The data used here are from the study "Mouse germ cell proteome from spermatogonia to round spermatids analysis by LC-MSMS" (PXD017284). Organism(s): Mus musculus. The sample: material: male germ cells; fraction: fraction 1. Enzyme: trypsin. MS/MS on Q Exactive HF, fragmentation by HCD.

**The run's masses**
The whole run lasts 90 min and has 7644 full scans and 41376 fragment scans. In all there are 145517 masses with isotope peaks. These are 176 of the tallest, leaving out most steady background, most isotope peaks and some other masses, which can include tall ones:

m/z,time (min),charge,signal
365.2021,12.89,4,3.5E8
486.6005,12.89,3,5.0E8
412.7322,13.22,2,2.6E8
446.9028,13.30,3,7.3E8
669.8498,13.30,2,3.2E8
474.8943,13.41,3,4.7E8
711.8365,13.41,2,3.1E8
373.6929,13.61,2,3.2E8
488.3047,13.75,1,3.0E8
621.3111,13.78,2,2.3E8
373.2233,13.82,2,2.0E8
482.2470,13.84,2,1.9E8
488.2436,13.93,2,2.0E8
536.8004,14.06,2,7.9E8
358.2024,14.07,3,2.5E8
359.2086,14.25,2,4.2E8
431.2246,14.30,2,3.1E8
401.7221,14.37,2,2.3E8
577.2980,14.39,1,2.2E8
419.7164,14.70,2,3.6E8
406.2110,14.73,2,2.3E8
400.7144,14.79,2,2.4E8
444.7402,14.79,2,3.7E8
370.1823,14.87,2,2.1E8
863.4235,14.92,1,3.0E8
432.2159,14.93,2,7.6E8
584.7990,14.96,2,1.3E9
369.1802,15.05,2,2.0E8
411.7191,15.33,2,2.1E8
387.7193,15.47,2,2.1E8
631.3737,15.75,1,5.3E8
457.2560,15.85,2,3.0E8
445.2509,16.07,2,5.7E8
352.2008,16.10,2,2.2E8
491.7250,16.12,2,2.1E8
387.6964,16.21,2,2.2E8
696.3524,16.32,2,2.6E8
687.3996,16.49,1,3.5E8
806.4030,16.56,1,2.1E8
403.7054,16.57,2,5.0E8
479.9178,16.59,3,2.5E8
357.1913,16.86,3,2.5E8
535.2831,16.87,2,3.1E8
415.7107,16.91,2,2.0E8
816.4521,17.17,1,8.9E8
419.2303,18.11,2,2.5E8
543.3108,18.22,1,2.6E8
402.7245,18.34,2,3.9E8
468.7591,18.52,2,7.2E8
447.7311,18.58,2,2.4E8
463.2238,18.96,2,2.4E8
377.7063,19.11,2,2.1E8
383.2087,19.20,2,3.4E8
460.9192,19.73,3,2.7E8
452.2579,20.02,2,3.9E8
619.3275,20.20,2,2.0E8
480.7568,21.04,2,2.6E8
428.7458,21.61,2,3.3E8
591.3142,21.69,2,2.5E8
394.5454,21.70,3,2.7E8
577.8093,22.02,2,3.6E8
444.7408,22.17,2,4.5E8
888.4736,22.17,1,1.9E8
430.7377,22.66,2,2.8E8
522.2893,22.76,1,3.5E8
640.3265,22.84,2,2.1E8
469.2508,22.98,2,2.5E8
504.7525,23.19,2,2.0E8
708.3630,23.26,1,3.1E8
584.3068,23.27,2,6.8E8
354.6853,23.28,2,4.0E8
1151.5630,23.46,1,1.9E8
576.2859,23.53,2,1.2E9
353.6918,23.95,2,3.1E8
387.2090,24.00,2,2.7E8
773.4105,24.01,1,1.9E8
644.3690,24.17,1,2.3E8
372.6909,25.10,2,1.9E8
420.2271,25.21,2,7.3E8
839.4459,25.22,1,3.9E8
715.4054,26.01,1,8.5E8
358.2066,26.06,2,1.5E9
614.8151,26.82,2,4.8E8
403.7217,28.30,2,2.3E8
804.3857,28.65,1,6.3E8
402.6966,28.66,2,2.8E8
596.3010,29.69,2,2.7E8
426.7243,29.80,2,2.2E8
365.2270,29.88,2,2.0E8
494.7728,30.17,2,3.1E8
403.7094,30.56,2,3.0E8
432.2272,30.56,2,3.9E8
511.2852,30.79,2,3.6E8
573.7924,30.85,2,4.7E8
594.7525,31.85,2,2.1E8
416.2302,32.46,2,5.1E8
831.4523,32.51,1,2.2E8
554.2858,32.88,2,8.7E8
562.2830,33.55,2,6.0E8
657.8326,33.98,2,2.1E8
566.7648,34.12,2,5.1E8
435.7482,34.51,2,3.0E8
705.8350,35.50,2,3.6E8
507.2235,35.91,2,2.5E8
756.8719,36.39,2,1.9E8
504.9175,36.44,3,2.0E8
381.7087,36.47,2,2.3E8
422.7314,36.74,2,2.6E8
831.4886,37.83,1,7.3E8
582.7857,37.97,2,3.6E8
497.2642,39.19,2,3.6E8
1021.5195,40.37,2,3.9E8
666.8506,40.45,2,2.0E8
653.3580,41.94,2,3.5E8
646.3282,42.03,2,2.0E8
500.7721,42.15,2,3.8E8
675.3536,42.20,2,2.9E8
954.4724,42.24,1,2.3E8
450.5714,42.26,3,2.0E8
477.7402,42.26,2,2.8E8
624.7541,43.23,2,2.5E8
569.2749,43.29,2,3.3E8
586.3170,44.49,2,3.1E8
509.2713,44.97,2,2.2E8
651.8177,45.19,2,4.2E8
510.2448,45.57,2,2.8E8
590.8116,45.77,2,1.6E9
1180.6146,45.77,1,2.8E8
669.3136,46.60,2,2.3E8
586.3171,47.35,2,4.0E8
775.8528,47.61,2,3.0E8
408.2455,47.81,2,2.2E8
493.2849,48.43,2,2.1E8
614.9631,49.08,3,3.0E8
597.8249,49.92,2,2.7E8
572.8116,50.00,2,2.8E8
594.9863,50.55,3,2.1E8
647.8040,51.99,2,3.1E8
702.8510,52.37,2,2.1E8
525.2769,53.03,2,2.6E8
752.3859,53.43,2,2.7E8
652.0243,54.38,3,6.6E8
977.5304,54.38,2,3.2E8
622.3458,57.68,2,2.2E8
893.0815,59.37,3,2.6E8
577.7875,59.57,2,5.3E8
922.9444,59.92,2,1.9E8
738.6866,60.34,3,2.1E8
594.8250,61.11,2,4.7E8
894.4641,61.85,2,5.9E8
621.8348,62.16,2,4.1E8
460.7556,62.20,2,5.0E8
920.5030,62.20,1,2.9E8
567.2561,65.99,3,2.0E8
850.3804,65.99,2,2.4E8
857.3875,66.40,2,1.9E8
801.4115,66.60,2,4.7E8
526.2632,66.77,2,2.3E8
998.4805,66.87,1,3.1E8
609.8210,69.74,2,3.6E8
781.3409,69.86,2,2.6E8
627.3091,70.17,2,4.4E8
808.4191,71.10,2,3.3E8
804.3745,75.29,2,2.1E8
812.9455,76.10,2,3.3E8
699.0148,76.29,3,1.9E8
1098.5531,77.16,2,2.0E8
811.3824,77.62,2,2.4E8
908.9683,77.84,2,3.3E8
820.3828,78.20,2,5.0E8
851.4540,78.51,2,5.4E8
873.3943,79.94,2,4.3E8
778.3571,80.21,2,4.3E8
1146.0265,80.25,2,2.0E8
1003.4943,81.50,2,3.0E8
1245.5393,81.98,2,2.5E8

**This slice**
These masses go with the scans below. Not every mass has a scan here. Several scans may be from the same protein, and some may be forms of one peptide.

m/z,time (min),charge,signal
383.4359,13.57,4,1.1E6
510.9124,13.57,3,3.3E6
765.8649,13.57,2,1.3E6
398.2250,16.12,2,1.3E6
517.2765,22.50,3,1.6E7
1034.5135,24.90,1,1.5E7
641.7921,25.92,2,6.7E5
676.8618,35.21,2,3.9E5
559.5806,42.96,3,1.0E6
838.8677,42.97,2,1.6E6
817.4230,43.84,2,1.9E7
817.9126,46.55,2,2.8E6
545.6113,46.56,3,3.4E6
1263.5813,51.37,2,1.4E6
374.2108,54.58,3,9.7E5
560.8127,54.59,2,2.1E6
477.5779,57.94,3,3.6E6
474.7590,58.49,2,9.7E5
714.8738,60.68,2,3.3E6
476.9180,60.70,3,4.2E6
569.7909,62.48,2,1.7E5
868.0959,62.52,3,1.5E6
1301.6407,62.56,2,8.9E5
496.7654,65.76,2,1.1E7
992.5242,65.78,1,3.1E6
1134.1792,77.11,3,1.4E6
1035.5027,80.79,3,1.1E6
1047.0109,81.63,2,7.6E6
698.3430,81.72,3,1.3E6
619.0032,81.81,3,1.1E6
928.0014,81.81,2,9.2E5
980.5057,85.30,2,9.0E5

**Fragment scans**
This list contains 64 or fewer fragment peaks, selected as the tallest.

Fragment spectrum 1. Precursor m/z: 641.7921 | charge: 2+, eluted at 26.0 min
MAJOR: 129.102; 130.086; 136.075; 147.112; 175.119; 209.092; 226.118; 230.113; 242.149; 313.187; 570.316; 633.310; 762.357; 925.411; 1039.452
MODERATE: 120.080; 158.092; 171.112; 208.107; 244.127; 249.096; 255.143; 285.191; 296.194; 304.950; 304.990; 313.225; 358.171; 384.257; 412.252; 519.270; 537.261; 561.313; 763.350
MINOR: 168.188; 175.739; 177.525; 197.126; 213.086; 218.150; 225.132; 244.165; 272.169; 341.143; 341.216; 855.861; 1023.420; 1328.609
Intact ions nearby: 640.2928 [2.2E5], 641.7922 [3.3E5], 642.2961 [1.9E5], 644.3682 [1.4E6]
Marked peaks: 136.08 is immonium Y; 158.09 is y1-NH3; 175.12 is y1; 226.12 is b2-H2O; 244.13 is b2; 341.14 is b3-NH3; 358.17 is b3; 519.27 is y4; 633.31 is y5; 762.36 is y6; 925.41 is y7; 1039.45 is y8
Likeliest peptide: DKNYENALC[+57.0215]R
Certainty: confident, 99%
From: Cytochrome c oxidase assembly protein COX19 (Cox19, Q8K0C8)

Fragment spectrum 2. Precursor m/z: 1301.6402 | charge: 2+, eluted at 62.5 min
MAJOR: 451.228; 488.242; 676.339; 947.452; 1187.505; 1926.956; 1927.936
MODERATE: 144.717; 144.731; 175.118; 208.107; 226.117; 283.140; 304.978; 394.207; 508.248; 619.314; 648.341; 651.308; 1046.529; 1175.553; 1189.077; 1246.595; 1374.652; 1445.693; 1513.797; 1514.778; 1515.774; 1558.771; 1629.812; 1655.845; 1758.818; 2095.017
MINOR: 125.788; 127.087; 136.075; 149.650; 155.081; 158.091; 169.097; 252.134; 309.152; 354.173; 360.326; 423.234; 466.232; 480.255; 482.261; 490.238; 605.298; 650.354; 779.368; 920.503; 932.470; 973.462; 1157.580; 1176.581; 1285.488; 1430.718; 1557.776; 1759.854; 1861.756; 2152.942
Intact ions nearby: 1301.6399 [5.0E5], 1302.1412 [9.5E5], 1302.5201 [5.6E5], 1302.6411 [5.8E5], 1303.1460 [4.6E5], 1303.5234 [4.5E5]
Marked peaks: 127.09 is a2; 136.08 is immonium Y; 155.08 is b2; 158.09 is y1-NH3; 169.10 is internal-PA; 175.12 is y1; 208.11 is b3-H2O; 226.12 is b3; 283.14 is internal-PAGG; 394.21 is b5; 423.23 is a6; 451.23 is b6; 480.26 is a7; 488.24 is y4; 490.24 is b7-H2O; 508.25 is b7; 605.30 is b8; 648.34 is a9; 651.31 is y5; 676.34 is b9; 779.37 is y6; 947.45 is y8; 973.46 is b12; 1046.53 is y9; 1157.58 is b14; 1175.55 is y10; 1189.08 is y24^2; 1246.60 is y11; 1374.65 is y12; 1445.69 is y13; 1558.77 is y14; 1629.81 is y15; 1655.85 is b19; 1758.82 is y16; 1926.96 is y18; 2095.02 is y20
Likeliest peptide: GPAPAGGPAPAEALAQAEVPAQYPSER
Certainty: confident, 99%
From: Nischarin (Nisch, Q80TM9)

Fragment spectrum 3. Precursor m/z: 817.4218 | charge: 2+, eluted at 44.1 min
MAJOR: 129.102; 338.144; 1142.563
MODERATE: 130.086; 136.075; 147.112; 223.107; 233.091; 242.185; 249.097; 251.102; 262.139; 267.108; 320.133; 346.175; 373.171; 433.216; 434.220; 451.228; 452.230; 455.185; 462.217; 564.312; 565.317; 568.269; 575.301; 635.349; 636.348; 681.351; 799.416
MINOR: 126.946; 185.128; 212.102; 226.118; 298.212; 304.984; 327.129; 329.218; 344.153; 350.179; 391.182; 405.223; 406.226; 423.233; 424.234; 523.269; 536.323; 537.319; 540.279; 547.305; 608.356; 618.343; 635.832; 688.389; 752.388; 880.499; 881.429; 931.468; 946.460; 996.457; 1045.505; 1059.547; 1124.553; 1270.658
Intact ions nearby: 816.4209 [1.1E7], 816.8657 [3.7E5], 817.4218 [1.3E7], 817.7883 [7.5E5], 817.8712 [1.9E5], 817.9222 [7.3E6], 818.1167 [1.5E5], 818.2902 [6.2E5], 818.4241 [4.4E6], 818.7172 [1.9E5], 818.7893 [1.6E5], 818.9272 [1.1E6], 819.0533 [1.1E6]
Marked peaks: 129.10 is y1-H2O; 130.09 is y1-NH3; 136.08 is immonium Y; 147.11 is y1; 223.11 is a2; 233.09 is b2-H2O; 251.10 is b2; 262.14 is y2; 298.21 is internal-ILA; 327.13 is internal-PND; 329.22 is internal-SLK; 346.18 is b3-H2O; 373.17 is y3-H2O; 391.18 is y3; 455.19 is internal-PNDQ; 462.22 is y4; 568.27 is internal-PNDQI; 575.30 is y5; 635.83 is y11^2; 681.35 is internal-PNDQIL; 688.39 is y6; 799.42 is y7-NH3; 931.47 is y8; 946.46 is b8; 1045.51 is y9; 1059.55 is b9; 1124.55 is y10-H2O; 1142.56 is y10; 1270.66 is y11
Likeliest peptide: YSLKPNDQILAEDK
Certainty: confident, 99%
From: Adenosine kinase (Adk, P55264)

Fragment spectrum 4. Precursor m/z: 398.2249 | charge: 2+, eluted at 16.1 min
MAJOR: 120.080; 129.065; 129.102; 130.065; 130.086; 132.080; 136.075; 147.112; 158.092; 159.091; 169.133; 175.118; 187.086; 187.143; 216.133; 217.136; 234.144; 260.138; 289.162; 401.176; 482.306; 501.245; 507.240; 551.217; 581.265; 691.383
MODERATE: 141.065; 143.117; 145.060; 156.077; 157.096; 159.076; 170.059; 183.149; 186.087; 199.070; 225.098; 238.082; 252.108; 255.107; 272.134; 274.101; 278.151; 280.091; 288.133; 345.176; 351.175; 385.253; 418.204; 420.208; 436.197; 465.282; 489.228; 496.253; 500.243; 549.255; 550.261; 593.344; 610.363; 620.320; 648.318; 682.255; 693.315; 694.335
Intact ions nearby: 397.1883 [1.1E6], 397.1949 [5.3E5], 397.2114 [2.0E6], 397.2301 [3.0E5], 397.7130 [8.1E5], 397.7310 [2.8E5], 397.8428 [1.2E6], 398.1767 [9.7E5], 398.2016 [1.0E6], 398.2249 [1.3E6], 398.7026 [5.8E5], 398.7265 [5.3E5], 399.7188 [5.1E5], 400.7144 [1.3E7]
Marked peaks: 158.09 is a2; 175.12 is y1; 186.09 is b2; 385.25 is y3; 465.28 is y4-NH3; 482.31 is y4; 593.34 is y5-NH3; 610.36 is y5
Likeliest peptide: NAQPPIR
Certainty: fairly confident, 90%
From: Inactive phospholipase C-like protein 2 (Plcl2, Q8K394)

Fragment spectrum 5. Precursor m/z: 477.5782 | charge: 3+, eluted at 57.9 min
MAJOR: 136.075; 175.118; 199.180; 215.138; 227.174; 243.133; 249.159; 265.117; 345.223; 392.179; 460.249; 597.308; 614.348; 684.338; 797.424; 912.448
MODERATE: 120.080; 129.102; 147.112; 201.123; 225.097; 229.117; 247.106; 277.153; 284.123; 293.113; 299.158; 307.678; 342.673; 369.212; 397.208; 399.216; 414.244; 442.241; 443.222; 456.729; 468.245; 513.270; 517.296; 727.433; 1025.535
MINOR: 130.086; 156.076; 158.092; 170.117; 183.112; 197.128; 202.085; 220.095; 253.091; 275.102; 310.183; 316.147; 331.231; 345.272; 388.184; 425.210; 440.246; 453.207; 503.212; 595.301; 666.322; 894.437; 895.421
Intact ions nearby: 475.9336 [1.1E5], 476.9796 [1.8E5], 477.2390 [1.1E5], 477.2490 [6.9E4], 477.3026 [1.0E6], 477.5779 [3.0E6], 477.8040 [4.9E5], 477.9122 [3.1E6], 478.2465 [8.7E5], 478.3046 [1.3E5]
Marked peaks: 136.08 is immonium Y; 158.09 is y1-NH3; 175.12 is y1; 183.11 is internal-LS-H2O; 201.12 is internal-LS; 215.14 is a2; 225.10 is internal-SH; 229.12 is internal-LD; 243.13 is b2; 249.16 is internal-YL-CO; 253.09 is internal-HN[+0.9840]; 265.12 is internal-EY-CO; 275.10 is internal-EY-H2O; 277.15 is internal-YL; 293.11 is internal-EY; 299.16 is y5^2; 316.15 is internal-DLS; 342.67 is y6^2; 345.22 is y3; 388.18 is b3-H2O; 392.18 is internal-YLD; 399.22 is y7^2; 442.24 is y4-H2O; 443.22 is y4-NH3; 453.21 is internal-DLSH; 456.73 is y8^2; 460.25 is y4; 513.27 is y9^2; 597.31 is y5; 666.32 is y6-H2O; 684.34 is y6; 797.42 is y7; 894.44 is y8-H2O; 895.42 is y8-NH3; 912.45 is y8; 1025.54 is y9
Likeliest peptide: IEYLDLSHN[+0.9840]GLR
Certainty: confident, 99%
From: Nischarin (Nisch, Q80TM9)

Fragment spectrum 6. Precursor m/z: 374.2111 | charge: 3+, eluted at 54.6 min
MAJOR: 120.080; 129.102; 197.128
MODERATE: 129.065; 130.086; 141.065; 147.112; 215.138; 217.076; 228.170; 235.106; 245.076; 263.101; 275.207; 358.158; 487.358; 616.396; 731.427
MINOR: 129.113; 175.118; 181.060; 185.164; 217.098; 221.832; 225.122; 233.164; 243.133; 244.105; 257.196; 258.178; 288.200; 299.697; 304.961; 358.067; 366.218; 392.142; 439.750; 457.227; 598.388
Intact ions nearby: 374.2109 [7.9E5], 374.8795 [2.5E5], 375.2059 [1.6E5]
Marked peaks: 120.08 is immonium F; 129.10 is y1-H2O; 130.09 is y1-NH3; 147.11 is y1; 215.14 is a2; 225.12 is b2-H2O; 228.17 is internal-VK; 235.11 is internal-FD-CO; 243.13 is b2; 245.08 is internal-DE; 257.20 is y2-H2O; 258.18 is y2-NH3; 263.10 is internal-FD; 275.21 is y2; 299.70 is y5-H2O^2; 358.16 is internal-DEL; 366.22 is y6^2; 392.14 is internal-FDE; 439.75 is y7^2; 457.23 is internal-DELV; 487.36 is y4; 598.39 is y5-H2O; 616.40 is y5; 731.43 is y6
Likeliest peptide: ELFDELVKK
Certainty: confident, 99%
From: Adenosine kinase (Adk, P55264)

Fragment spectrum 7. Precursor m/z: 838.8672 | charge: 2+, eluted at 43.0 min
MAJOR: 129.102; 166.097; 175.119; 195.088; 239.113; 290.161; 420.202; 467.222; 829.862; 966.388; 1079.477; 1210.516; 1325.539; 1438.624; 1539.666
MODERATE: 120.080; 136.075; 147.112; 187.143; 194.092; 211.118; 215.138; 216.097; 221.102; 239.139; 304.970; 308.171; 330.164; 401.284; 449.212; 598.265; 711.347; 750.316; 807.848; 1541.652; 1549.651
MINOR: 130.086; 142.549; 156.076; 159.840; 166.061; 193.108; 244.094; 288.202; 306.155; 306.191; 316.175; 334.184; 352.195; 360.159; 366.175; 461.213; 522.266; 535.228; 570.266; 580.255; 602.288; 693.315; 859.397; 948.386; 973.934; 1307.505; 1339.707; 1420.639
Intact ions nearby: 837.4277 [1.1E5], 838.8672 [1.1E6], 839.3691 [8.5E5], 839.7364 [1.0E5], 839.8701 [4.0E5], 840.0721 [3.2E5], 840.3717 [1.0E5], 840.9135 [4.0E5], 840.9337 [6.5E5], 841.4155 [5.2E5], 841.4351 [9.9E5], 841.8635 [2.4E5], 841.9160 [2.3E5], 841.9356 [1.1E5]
Marked peaks: 175.12 is y1; 187.14 is internal-TL-CO; 211.12 is a2; 215.14 is internal-TL; 216.10 is internal-SQ; 221.10 is b2-H2O; 239.11 is b2; 244.09 is internal-QD; 306.16 is y2; 330.16 is internal-TLD; 334.18 is b3-H2O; 352.20 is b3; 360.16 is internal-LDM; 420.20 is y3; 449.21 is b4-H2O; 467.22 is b4; 535.23 is y4; 570.27 is a5; 580.26 is b5-H2O; 598.27 is b5; 711.35 is b6; 750.32 is y6; 829.86 is precursor-H2O^2; 948.39 is y8-H2O; 966.39 is y8; 1079.48 is y9; 1210.52 is y10; 1325.54 is y11; 1438.62 is y12; 1539.67 is y13
Likeliest peptide: HTLDMLESSQDNMR
Certainty: confident, 99%
From: Inactive phospholipase C-like protein 2 (Plcl2, Q8K394)

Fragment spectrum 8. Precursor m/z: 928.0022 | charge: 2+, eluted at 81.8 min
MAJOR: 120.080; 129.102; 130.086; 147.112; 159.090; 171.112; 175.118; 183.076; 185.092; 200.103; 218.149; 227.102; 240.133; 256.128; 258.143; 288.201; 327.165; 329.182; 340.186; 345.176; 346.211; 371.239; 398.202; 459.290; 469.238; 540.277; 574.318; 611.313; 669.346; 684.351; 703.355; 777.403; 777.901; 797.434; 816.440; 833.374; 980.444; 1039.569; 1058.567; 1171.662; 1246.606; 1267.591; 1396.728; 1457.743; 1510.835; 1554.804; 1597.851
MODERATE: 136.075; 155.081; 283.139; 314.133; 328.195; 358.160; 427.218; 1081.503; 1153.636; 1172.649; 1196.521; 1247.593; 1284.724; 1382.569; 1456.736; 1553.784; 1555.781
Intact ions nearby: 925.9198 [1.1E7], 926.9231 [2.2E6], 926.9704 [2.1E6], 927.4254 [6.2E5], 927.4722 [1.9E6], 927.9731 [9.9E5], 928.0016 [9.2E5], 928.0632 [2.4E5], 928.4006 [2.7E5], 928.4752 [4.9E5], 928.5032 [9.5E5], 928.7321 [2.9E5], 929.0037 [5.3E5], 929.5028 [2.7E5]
Marked peaks: 129.10 is y1-H2O; 130.09 is y1-NH3; 147.11 is y1; 218.15 is y2; 240.13 is b2-H2O; 258.14 is b2; 314.13 is internal-ESP; 327.17 is b3-H2O; 328.20 is y3-H2O; 329.18 is y3-NH3; 340.19 is internal-PEL; 345.18 is b3; 346.21 is y3; 358.16 is internal-IED; 427.22 is internal-SPEL; 459.29 is y4; 574.32 is y5; 684.35 is b6; 703.36 is y6; 797.43 is b7; 816.44 is y7; 1039.57 is b9; 1058.57 is y9; 1153.64 is y10-H2O; 1171.66 is y10; 1284.72 is y11; 1396.73 is b12; 1510.84 is y13; 1597.85 is y14
Likeliest peptide: KESPELLELIEDLQAK
Certainty: confident, 99%
From: Something about silencing protein 10 (Utp3, Q9JI13)

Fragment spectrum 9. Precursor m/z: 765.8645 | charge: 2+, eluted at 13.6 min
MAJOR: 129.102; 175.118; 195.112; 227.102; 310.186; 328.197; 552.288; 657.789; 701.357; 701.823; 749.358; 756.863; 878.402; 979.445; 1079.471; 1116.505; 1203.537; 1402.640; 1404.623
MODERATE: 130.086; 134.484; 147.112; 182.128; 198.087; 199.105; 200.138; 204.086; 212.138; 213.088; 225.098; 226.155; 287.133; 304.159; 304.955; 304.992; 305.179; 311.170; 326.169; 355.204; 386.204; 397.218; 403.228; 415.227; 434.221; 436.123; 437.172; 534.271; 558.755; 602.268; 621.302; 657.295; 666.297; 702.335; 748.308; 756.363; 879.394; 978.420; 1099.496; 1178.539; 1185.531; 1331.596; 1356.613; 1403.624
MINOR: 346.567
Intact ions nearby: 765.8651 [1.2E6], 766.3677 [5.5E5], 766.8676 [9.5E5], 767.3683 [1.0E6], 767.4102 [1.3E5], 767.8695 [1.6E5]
Marked peaks: 175.12 is y1; 182.13 is b2-H2O; 200.14 is b2; 225.10 is internal-SH; 287.13 is y2-NH3; 304.16 is y2; 310.19 is b3-H2O; 311.17 is b3-NH3; 328.20 is b3; 386.20 is y3-NH3; 397.22 is b4-H2O; 403.23 is y3; 415.23 is b4; 534.27 is y4; 552.29 is b5; 558.76 is y9^2; 602.27 is y10^2; 621.30 is y5; 657.30 is y11-H2O^2; 657.79 is y11-NH3^2; 666.30 is y11^2; 701.82 is y12^2; 749.36 is y6; 756.86 is precursor-H2O^2; 878.40 is y7; 979.45 is y8; 1116.51 is y9; 1185.53 is y10-H2O; 1203.54 is y10; 1331.60 is y11; 1356.61 is b12; 1402.64 is y12
Likeliest peptide: KAQSHTEQSMVER
Certainty: confident, 99%
From: NEDD4-binding protein 1 (N4bp1, Q6A037)

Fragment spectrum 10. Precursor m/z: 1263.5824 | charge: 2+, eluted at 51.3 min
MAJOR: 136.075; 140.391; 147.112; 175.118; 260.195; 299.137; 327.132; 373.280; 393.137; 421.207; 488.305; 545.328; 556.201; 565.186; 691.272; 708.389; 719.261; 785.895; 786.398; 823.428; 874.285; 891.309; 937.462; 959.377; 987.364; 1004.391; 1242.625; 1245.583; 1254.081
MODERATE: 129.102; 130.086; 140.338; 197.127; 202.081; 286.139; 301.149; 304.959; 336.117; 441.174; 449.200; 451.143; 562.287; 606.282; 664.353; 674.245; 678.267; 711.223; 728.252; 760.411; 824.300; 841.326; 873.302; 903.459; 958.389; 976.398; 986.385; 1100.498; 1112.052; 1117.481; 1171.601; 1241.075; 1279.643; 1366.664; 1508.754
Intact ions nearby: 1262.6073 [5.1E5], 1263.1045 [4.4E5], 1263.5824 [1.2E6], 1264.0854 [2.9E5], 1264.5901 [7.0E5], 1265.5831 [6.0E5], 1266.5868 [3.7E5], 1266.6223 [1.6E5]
Marked peaks: 129.10 is y1-H2O; 130.09 is y1-NH3; 147.11 is y1; 202.08 is b2; 260.20 is y2; 301.15 is b3; 488.31 is y4; 760.41 is y7; 1508.75 is y15
Likeliest peptide: SNVEEADAAMAASPHAVDGNTVELK
Certainty: leaning, 70%
From: Heterogeneous nuclear ribonucleoprotein A0 (Hnrnpa0, Q9CX86), if the peptide is right

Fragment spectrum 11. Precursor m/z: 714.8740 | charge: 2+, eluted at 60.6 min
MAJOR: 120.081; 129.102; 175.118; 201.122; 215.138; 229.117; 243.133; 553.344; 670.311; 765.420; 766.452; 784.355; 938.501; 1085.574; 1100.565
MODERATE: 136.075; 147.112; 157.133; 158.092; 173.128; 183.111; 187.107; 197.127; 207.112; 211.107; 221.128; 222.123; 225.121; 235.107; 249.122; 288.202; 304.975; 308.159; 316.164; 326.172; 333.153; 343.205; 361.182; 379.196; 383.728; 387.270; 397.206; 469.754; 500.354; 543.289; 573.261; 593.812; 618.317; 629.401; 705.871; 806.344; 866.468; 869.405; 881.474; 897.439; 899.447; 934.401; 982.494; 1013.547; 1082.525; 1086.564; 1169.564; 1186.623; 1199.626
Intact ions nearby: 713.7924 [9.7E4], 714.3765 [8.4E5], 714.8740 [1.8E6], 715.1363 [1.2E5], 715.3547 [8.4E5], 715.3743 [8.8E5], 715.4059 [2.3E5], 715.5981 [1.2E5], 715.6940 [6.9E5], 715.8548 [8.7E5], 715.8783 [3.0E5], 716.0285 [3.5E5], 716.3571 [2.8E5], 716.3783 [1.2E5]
Marked peaks: 120.08 is immonium F; 158.09 is y1-NH3; 175.12 is y1; 215.14 is a2; 225.12 is b2-H2O; 243.13 is b2; 288.20 is y2; 326.17 is b3-H2O; 383.73 is y6^2; 387.27 is y3; 469.75 is y8^2; 500.35 is y4; 543.29 is y9^2; 593.81 is y10^2; 629.40 is y5; 705.87 is precursor-H2O^2; 766.45 is y6; 881.47 is y7; 938.50 is y8; 1085.57 is y9; 1186.62 is y10
Likeliest peptide: ELTFGDHELVIR
Certainty: confident, 99%
From: Sodium/hydrogen exchanger 6 (Slc9a6, A1L3P4)
Probable second peptide in the scan: SLFGQLNPPDADR [z=2] - 201.12 is b2; 361.18 is y3; 573.26 is y5; 670.31 is y6; 784.36 is y7; 897.44 is y8; 1082.53 is y10

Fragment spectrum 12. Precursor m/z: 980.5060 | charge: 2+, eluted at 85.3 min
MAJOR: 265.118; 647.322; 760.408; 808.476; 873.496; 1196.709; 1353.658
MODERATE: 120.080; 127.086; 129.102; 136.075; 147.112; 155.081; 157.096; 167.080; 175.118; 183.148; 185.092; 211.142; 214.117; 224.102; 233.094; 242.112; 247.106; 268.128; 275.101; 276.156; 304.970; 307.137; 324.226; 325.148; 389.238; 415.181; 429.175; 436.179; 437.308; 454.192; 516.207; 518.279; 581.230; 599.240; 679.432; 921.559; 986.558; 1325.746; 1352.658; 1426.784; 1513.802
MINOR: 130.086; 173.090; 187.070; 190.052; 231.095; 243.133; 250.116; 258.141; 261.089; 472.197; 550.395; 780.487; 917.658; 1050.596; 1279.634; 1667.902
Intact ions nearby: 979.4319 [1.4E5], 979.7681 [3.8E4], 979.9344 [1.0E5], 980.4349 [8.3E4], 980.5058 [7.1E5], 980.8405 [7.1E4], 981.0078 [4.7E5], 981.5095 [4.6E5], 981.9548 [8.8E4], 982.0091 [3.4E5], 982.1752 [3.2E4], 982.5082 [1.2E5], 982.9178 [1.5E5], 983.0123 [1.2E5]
Marked peaks: 127.09 is internal-GP-CO; 129.10 is y1-H2O; 130.09 is y1-NH3; 136.08 is immonium Y; 147.11 is y1; 155.08 is internal-GP; 157.10 is internal-PS-CO; 167.08 is internal-PS-H2O; 183.15 is internal-PL-CO; 185.09 is internal-PS; 211.14 is internal-PL; 224.10 is internal-GPS-H2O; 231.10 is internal-TE; 242.11 is internal-GPS; 243.13 is internal-LE; 258.14 is y2-H2O; 265.12 is a2; 275.10 is b2-H2O; 276.16 is y2; 324.23 is internal-PLL; 389.24 is y3; 415.18 is internal-PSTE; 429.18 is b4-H2O; 437.31 is internal-PLLL; 516.21 is b5-H2O; 518.28 is y4; 550.40 is internal-PLLLL; 647.32 is y5; 679.43 is internal-PLLLLE; 760.41 is y6; 873.50 is y7; 986.56 is y8; 1196.71 is y10; 1325.75 is y11; 1426.78 is y12; 1667.90 is y15
Likeliest peptide: EYGPSTEPLLLLEEIEK
Certainty: confident, 99%
From: NEDD4-binding protein 1 (N4bp1, Q6A037)

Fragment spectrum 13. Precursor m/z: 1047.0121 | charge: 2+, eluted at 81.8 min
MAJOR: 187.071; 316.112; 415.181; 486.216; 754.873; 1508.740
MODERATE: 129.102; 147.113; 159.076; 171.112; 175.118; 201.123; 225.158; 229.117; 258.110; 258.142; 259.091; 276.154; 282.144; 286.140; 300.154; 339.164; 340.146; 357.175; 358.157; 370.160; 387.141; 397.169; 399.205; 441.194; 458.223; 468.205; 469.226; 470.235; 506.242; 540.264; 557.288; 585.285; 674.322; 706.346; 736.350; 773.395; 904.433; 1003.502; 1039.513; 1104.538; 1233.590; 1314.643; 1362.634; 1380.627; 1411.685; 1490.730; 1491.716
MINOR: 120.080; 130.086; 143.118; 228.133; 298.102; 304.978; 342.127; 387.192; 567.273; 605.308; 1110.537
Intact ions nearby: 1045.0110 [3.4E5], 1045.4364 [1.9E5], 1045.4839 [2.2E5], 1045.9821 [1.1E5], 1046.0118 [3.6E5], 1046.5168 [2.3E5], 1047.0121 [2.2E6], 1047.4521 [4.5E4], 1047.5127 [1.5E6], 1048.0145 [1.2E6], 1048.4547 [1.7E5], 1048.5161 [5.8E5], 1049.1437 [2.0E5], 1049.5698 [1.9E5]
Marked peaks: 120.08 is immonium F; 129.10 is y1-H2O; 130.09 is y1-NH3; 143.12 is internal-VA-CO; 147.11 is y1; 159.08 is a2; 171.11 is internal-VA; 187.07 is b2; 201.12 is internal-VT; 229.12 is internal-EV; 258.14 is y2-H2O; 259.09 is internal-EE; 276.15 is y2; 282.14 is internal-EVA-H2O; 298.10 is b3-H2O; 300.15 is internal-EVA; 316.11 is b3; 340.15 is internal-EEV-H2O; 358.16 is internal-EEV; 397.17 is b4-H2O; 415.18 is b4; 458.22 is a5; 468.21 is b5-H2O; 470.24 is internal-PPGFA; 486.22 is b5; 506.24 is y4; 557.29 is a6; 567.27 is b6-H2O; 585.29 is b6; 605.31 is y5; 706.35 is y13^2; 736.35 is y6; 754.87 is y14^2; 1039.51 is y9; 1110.54 is y10; 1314.64 is y12; 1411.69 is y13; 1490.73 is y14-H2O; 1491.72 is y14-NH3; 1508.74 is y14
Likeliest peptide: GEEVAVPPGFAGFVMVTEEK
Certainty: confident, 99%
From: Ribonuclease H2 subunit C (Rnaseh2c, Q9CQ18)

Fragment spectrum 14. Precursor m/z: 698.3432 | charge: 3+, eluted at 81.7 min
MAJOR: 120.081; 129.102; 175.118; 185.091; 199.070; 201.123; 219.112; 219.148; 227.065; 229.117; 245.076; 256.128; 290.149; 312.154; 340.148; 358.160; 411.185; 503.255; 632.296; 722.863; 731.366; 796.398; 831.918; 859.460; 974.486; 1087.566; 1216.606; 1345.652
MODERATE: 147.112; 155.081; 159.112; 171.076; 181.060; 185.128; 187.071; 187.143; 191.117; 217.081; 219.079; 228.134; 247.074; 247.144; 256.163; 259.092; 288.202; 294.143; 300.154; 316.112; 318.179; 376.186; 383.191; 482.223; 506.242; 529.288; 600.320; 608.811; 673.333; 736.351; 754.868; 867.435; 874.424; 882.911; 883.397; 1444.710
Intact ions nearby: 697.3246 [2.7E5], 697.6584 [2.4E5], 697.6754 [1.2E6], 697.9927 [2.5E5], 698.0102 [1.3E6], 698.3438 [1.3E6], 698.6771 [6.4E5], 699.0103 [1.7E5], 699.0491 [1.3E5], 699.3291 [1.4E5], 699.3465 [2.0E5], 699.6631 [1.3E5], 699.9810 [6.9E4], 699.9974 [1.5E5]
Same neutral mass as scan 13, at another charge and at about the same time. Shared peaks include that scan's b2, b3, y1, y4, y6 and y14^2.
Marked peaks: 120.08 is immonium F; 129.10 is y1-H2O; 147.11 is y1; 187.07 is b2; 316.11 is b3; 506.24 is y4; 736.35 is y6; 754.87 is y14^2
Likeliest peptide: GEEVAVPPGFAGFVMVTEEK
Certainty: fairly confident, 90%
From: Ribonuclease H2 subunit C (Rnaseh2c, Q9CQ18)

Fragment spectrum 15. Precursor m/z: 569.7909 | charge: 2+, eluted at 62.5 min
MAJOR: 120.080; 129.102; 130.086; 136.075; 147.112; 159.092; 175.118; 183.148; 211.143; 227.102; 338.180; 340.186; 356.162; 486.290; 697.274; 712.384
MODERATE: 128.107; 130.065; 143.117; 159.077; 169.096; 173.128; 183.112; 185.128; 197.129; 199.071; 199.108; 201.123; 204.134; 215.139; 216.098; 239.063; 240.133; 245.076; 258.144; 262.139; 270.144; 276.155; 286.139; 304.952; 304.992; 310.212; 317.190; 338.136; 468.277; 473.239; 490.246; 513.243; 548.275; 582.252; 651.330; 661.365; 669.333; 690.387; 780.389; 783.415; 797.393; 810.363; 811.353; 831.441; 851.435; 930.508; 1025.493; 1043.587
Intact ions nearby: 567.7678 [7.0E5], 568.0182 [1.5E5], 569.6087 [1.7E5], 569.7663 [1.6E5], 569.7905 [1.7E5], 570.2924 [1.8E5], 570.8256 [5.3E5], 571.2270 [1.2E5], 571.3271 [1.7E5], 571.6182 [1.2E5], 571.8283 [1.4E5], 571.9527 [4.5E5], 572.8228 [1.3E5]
Marked peaks: 129.10 is y1-H2O; 130.09 is y1-NH3; 147.11 is y1; 197.13 is a2; 258.14 is y2-H2O; 276.16 is y2; 340.19 is internal-EPL; 356.16 is b3; 468.28 is y4-H2O; 486.29 is y4; 712.38 is y6; 783.42 is y7
Likeliest peptide: [-17.0265]-QLMAPEPLEK
Certainty: confident, 99%
From: Cytochrome c oxidase assembly protein COX19 (Cox19, Q8K0C8)

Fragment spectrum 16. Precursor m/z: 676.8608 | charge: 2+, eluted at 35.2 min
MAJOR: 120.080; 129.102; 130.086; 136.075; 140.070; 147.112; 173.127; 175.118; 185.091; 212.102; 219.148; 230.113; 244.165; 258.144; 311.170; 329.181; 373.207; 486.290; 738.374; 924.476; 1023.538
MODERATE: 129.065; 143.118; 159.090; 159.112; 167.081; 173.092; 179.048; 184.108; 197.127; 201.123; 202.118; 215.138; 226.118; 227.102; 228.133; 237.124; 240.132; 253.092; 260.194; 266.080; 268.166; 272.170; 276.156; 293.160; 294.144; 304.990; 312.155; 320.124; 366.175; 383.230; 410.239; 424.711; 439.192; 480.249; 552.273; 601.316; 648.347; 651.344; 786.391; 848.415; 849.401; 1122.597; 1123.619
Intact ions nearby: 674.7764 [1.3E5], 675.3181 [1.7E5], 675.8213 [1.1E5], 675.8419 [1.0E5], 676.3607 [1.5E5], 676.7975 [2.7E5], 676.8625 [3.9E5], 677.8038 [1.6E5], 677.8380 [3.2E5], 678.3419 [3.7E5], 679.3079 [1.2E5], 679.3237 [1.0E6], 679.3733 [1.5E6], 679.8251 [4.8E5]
Marked peaks: 129.10 is y1-H2O; 130.09 is y1-NH3; 147.11 is y1; 173.13 is internal-TV-CO; 201.12 is internal-TV; 202.12 is a2; 212.10 is b2-H2O; 227.10 is internal-PE; 230.11 is b2; 253.09 is internal-HD; 258.14 is y2-H2O; 276.16 is y2; 311.17 is b3-H2O; 312.16 is b3-NH3; 329.18 is b3; 366.18 is internal-HDL; 373.21 is y3; 410.24 is b4-H2O; 424.71 is b8-H2O^2; 439.19 is internal-SVHD; 486.29 is y4; 601.32 is y5; 738.37 is y6; 848.42 is b8-H2O; 849.40 is b8-NH3; 924.48 is y8; 1023.54 is y9
Likeliest peptide: QTVVSVHDLPEK selected as M+1
Certainty: confident, 99%
From: Cytoplasmic dynein 2 intermediate chain 1 (Dync2i1, Q8C761)

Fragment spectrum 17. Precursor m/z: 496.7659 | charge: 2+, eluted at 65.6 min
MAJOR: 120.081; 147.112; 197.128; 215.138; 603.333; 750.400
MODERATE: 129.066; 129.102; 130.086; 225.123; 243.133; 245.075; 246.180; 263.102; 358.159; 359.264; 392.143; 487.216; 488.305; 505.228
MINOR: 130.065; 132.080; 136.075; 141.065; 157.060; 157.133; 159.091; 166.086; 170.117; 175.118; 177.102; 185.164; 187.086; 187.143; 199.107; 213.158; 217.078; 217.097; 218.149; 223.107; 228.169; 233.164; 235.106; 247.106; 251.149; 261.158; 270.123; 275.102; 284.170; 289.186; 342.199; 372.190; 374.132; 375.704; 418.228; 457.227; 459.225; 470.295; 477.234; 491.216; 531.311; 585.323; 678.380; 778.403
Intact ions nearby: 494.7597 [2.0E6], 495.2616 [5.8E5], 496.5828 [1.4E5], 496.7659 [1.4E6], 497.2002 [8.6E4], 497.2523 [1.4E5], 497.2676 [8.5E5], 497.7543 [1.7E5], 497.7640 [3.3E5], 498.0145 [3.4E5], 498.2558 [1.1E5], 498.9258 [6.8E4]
Compared with scan 6, this peptide measures about 128.09 Da lighter. The peaks in common include that scan's b2 and y1. Shifted by that mass, divided by the ion's charge: scan 6's y4 to 359.26 (y3 here), y5 to 488.31 (y4 here), y6 to 603.33 (y5 here), y7^2 to 375.70 (y6^2 here).
Marked peaks: 120.08 is immonium F; 129.10 is y1-H2O; 130.09 is y1-NH3; 147.11 is y1; 185.16 is internal-LV-CO; 213.16 is internal-LV; 215.14 is a2; 225.12 is b2-H2O; 228.17 is y2-H2O; 233.16 is internal-LF-CO; 235.11 is internal-FD-CO; 243.13 is b2; 245.08 is internal-DE; 246.18 is y2; 261.16 is internal-LF; 263.10 is internal-FD; 342.20 is internal-ELV; 358.16 is internal-DEL; 359.26 is y3; 372.19 is b3-H2O; 374.13 is internal-FDE-H2O; 375.70 is y6^2; 392.14 is internal-FDE; 457.23 is internal-DELV; 470.30 is y4-H2O; 477.23 is a4; 487.22 is b4-H2O; 488.31 is y4; 505.23 is b4; 585.32 is y5-H2O; 603.33 is y5; 750.40 is y6
Likeliest peptide: ELFDELVK
Certainty: confident, 99%
From: Adenosine kinase (Adk, P55264)

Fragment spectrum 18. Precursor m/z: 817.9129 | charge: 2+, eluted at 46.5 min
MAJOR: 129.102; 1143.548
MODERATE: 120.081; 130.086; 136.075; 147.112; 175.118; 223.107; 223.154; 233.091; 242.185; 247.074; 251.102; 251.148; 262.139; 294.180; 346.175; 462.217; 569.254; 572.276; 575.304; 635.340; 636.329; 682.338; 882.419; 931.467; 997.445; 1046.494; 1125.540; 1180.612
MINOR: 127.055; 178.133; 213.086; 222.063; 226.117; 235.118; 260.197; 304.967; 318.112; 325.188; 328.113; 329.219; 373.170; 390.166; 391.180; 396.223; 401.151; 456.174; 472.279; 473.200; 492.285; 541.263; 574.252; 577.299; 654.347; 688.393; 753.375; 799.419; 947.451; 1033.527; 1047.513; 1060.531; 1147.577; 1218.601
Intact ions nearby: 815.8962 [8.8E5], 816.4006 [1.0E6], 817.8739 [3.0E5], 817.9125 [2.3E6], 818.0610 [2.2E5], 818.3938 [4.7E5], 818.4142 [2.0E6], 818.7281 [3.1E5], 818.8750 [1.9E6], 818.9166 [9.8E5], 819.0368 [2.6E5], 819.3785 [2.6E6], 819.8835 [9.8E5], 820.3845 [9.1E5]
Relative to scan 3, the neutral mass is about 0.98 Da heavier. Recurring here: that scan's b2, y1, y2, y3, y4, y5, y6 and y8. Shifted by that mass, divided by the ion's charge: scan 3's b8 to 947.45, b9 to 1060.53, y9 to 1046.49, y10 to 1143.55, y11^2 to 636.33.
Marked peaks: 129.10 is y1-H2O; 130.09 is y1-NH3; 136.08 is immonium Y; 147.11 is y1; 213.09 is internal-PN[+0.9840]; 223.11 is a2; 233.09 is b2-H2O; 242.19 is internal-LK; 251.10 is b2; 262.14 is y2; 328.11 is internal-PN[+0.9840]D; 329.22 is internal-SLK; 346.18 is b3-H2O; 373.17 is y3-H2O; 391.18 is y3; 456.17 is internal-PN[+0.9840]DQ; 462.22 is y4; 492.29 is b4; 569.25 is internal-PN[+0.9840]DQI; 572.28 is y10^2; 575.30 is y5; 636.33 is y11^2; 682.34 is internal-PN[+0.9840]DQIL; 688.39 is y6; 799.42 is y7-NH3; 931.47 is y8; 947.45 is b8; 1046.49 is y9; 1060.53 is b9; 1125.54 is y10-H2O; 1143.55 is y10
Likeliest peptide: YSLKPN[+0.9840]DQILAEDK
Certainty: confident, 99%
From: Adenosine kinase (Adk, P55264)

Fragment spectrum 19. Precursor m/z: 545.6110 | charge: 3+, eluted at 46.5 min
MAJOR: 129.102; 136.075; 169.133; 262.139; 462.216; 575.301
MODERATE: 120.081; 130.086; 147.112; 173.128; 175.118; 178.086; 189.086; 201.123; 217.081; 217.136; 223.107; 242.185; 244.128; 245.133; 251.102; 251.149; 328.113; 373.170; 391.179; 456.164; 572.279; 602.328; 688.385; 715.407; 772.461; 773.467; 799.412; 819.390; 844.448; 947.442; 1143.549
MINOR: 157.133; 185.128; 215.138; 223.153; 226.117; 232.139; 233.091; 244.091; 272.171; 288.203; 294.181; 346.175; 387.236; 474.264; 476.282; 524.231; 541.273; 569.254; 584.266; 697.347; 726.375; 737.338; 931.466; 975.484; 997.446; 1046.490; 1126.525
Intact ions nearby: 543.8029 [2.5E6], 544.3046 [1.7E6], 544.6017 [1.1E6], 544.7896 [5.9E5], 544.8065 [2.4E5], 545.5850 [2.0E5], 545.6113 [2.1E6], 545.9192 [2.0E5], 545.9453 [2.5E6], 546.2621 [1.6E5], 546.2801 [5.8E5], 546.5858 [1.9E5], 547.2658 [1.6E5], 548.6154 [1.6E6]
The same neutral mass as scan 18, in a different charge state and at about the same time. The peaks in common include scan 18's y3, y4, y5, y6, y8, y9, y10 and y10^2.
Marked peaks: 129.10 is y1-H2O; 130.09 is y1-NH3; 136.08 is immonium Y; 147.11 is y1; 157.13 is internal-LA-CO; 173.13 is internal-SL-CO; 185.13 is internal-LA; 201.12 is internal-SL; 223.11 is a2; 233.09 is b2-H2O; 242.19 is internal-LK; 244.09 is internal-DQ; 244.13 is y2-H2O; 251.10 is b2; 262.14 is y2; 328.11 is internal-PN[+0.9840]D; 346.18 is b3-H2O; 373.17 is y3-H2O; 391.18 is y3; 462.22 is y4; 474.26 is b4-H2O; 569.25 is internal-PN[+0.9840]DQI; 572.28 is y10^2; 575.30 is y5; 688.39 is y6; 799.41 is y7-NH3; 819.39 is b7; 931.47 is y8; 947.44 is b8; 1046.49 is y9; 1126.53 is y10-NH3; 1143.55 is y10
Likeliest peptide: YSLKPN[+0.9840]DQILAEDK
Certainty: confident, 98%
From: Adenosine kinase (Adk, P55264)

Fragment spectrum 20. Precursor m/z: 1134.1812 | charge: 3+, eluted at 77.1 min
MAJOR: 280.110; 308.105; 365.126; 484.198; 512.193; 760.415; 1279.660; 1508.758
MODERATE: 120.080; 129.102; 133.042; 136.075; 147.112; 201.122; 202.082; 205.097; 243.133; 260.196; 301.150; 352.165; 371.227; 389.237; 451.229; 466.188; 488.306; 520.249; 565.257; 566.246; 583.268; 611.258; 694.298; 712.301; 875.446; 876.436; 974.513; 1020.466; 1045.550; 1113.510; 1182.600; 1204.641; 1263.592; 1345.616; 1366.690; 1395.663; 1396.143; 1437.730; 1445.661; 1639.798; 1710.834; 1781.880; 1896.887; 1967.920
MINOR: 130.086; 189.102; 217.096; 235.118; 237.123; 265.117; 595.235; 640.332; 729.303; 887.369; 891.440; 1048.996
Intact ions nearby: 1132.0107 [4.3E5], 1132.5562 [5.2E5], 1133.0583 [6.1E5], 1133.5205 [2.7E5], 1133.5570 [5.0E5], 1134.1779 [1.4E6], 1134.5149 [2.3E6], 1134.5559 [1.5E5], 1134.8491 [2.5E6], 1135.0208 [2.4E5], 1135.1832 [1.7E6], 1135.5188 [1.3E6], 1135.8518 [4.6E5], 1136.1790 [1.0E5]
Marked peaks: 120.08 is immonium F; 129.10 is y1-H2O; 130.09 is y1-NH3; 133.04 is a1; 136.08 is immonium Y; 147.11 is y1; 201.12 is internal-VT; 202.08 is internal-SN; 205.10 is internal-FG; 235.12 is internal-PH; 237.12 is internal-TY-CO; 243.13 is internal-EL; 260.20 is y2; 265.12 is internal-TY; 280.11 is a2; 301.15 is internal-SNV; 308.11 is b2; 352.17 is internal-FGF; 365.13 is b3; 371.23 is y3-H2O; 389.24 is y3; 451.23 is internal-FGFV; 466.19 is internal-TYSN; 484.20 is a4; 488.31 is y4; 512.19 is b4; 520.25 is internal-PHAVD; 583.27 is a5; 611.26 is b5; 640.33 is y12^2; 694.30 is b6-H2O; 712.30 is b6; 760.42 is y7; 875.45 is y8; 891.44 is y18^2; 974.51 is y9; 1045.55 is y10; 1049.00 is y21^2; 1113.51 is y22^2; 1182.60 is y11; 1263.59 is y25^2; 1279.66 is y12; 1366.69 is y13; 1395.66 is y27^2; 1437.73 is y14; 1508.76 is y15; 1639.80 is y16; 1710.83 is y17; 1781.88 is y18; 1896.89 is y19; 1967.92 is y20
Likeliest peptide: C[+57.0215]FGFVTYSNVEEADAAMAASPHAVDGNTVELK
Certainty: confident, 99%
From: Heterogeneous nuclear ribonucleoprotein A0 (Hnrnpa0, Q9CX86)

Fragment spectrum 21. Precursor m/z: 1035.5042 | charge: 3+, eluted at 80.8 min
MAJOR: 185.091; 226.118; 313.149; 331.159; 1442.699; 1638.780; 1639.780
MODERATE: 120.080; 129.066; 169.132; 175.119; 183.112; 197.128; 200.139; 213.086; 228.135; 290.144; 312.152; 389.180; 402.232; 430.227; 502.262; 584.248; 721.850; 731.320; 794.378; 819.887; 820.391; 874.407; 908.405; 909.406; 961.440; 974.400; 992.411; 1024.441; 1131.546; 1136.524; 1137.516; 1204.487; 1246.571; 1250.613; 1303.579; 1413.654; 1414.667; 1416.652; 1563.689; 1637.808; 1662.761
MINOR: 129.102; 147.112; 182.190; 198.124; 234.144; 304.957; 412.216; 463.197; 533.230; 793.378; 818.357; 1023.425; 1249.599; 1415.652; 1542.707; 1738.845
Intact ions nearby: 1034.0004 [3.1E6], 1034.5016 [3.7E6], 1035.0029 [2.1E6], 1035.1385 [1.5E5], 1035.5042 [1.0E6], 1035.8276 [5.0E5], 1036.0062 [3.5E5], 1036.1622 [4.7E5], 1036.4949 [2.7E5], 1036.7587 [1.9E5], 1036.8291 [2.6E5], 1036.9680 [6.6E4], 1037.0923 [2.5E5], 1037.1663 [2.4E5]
Marked peaks: 120.08 is immonium F; 129.10 is y1-H2O; 147.11 is y1; 234.14 is y2; 312.15 is internal-PDV; 389.18 is y7^2; 584.25 is b5; 721.85 is y14^2; 731.32 is b6; 818.36 is b7; 874.41 is y8; 961.44 is y9; 974.40 is b9-H2O; 992.41 is b9; 1131.55 is y11; 1204.49 is b11; 1246.57 is y12; 1303.58 is b12; 1416.65 is b13; 1442.70 is y14; 1563.69 is b14; 1662.76 is b15
Likeliest peptide: HMDTVFSSSPDVLFVPVN[+0.9840]GLSPDEDALSK
Certainty: fairly confident, 90%
From: NEDD4-binding protein 1 (N4bp1, Q6A037)

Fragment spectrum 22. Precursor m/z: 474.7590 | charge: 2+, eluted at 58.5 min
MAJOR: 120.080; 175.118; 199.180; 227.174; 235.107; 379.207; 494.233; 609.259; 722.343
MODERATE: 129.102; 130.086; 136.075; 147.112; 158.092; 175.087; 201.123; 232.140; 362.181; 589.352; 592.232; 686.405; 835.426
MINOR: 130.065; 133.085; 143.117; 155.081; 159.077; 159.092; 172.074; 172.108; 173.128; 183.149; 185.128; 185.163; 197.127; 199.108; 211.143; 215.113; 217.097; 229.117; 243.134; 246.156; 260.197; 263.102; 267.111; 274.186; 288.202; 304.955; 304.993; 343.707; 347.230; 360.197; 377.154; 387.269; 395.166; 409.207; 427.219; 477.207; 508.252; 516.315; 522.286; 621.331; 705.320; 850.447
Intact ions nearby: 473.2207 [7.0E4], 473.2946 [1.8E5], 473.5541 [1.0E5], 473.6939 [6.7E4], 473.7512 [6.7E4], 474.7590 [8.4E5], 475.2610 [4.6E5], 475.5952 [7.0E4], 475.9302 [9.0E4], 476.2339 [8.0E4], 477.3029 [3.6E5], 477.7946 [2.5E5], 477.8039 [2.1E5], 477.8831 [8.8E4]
Marked peaks: 120.08 is immonium F; 158.09 is y1-NH3; 175.12 is y1; 199.18 is a2; 201.12 is internal-IN[+0.9840]-CO; 215.11 is y2-NH3; 227.17 is b2; 229.12 is internal-IN[+0.9840]; 232.14 is y2; 235.11 is internal-DF-CO; 263.10 is internal-DF; 362.18 is y3-NH3; 379.21 is y3; 477.21 is y4-NH3; 494.23 is y4; 592.23 is y5-NH3; 609.26 is y5; 705.32 is y6-NH3; 722.34 is y6; 835.43 is y7
Likeliest peptide: LLIN[+0.9840]DFGR
Certainty: confident, 99%
From: Histone RNA hairpin-binding protein (Slbp, P97440)

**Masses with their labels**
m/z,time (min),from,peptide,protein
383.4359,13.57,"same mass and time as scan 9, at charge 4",KAQSHTEQSMVER,N4bp1
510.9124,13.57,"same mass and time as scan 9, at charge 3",KAQSHTEQSMVER,N4bp1
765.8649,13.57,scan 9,KAQSHTEQSMVER,N4bp1
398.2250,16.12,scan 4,NAQPPIR,Plcl2
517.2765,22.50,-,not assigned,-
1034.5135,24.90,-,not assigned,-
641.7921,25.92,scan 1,DKNYENALC[+57.0215]R,Cox19
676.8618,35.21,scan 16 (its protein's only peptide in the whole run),QTVVSVHDLPEK selected as M+1,Dync2i1 (rests on one peptide)
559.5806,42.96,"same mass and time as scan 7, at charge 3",HTLDMLESSQDNMR,Plcl2
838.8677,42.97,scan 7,HTLDMLESSQDNMR,Plcl2
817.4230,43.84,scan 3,YSLKPNDQILAEDK,Adk
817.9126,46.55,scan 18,YSLKPN[+0.9840]DQILAEDK,Adk
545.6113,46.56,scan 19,YSLKPN[+0.9840]DQILAEDK,Adk
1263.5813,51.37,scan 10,SNVEEADAAMAASPHAVDGNTVELK (uncertain),"Hnrnpa0, if the peptide is right"
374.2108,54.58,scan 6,ELFDELVKK,Adk
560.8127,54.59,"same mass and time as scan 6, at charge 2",ELFDELVKK,Adk
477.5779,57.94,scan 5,IEYLDLSHN[+0.9840]GLR,Nisch
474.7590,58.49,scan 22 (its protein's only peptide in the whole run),LLIN[+0.9840]DFGR,Slbp (rests on one peptide)
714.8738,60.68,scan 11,ELTFGDHELVIR,Slc9a6
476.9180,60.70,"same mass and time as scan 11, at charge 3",ELTFGDHELVIR,Slc9a6
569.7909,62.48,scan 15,[-17.0265]-QLMAPEPLEK,Cox19
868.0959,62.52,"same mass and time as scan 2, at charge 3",GPAPAGGPAPAEALAQAEVPAQYPSER,Nisch
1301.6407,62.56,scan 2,GPAPAGGPAPAEALAQAEVPAQYPSER,Nisch
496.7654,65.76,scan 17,ELFDELVK,Adk
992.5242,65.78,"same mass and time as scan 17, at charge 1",ELFDELVK,Adk
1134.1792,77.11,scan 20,C[+57.0215]FGFVTYSNVEEADAAMAASPHAVDGNTVELK,Hnrnpa0
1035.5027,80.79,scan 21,HMDTVFSSSPDVLFVPVN[+0.9840]GLSPDEDALSK,N4bp1
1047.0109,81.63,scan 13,GEEVAVPPGFAGFVMVTEEK,Rnaseh2c
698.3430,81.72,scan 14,GEEVAVPPGFAGFVMVTEEK,Rnaseh2c
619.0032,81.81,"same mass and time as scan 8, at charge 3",KESPELLELIEDLQAK,Utp3
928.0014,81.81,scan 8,KESPELLELIEDLQAK,Utp3
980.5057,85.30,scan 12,EYGPSTEPLLLLEEIEK,N4bp1

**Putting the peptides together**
- Scans 1 and 15: 2 peptides of Cytochrome c oxidase assembly protein COX19 (Cox19, Q8K0C8). These scans cover residues 43-52 and 66-75 of its 92 residues.
- Scans 2 and 5: 2 peptides of Nischarin (Nisch, Q80TM9). These scans cover residues 314-325 and 1173-1199 of its 1593 residues.
- Scans 3, 6, 17, 18 and 19: 3 peptides of Adenosine kinase (Adk, P55264). These scans cover residues 47-60 and 63-71 of its 361 residues.
- Scans 4 and 7: 2 peptides of Inactive phospholipase C-like protein 2 (Plcl2, Q8K394). These scans cover residues 256-269 and 923-929 of its 1128 residues.
- Scans 9, 12 and 21: 3 peptides of NEDD4-binding protein 1 (N4bp1, Q6A037). These scans cover residues 249-277, 369-385 and 428-440 of its 893 residues.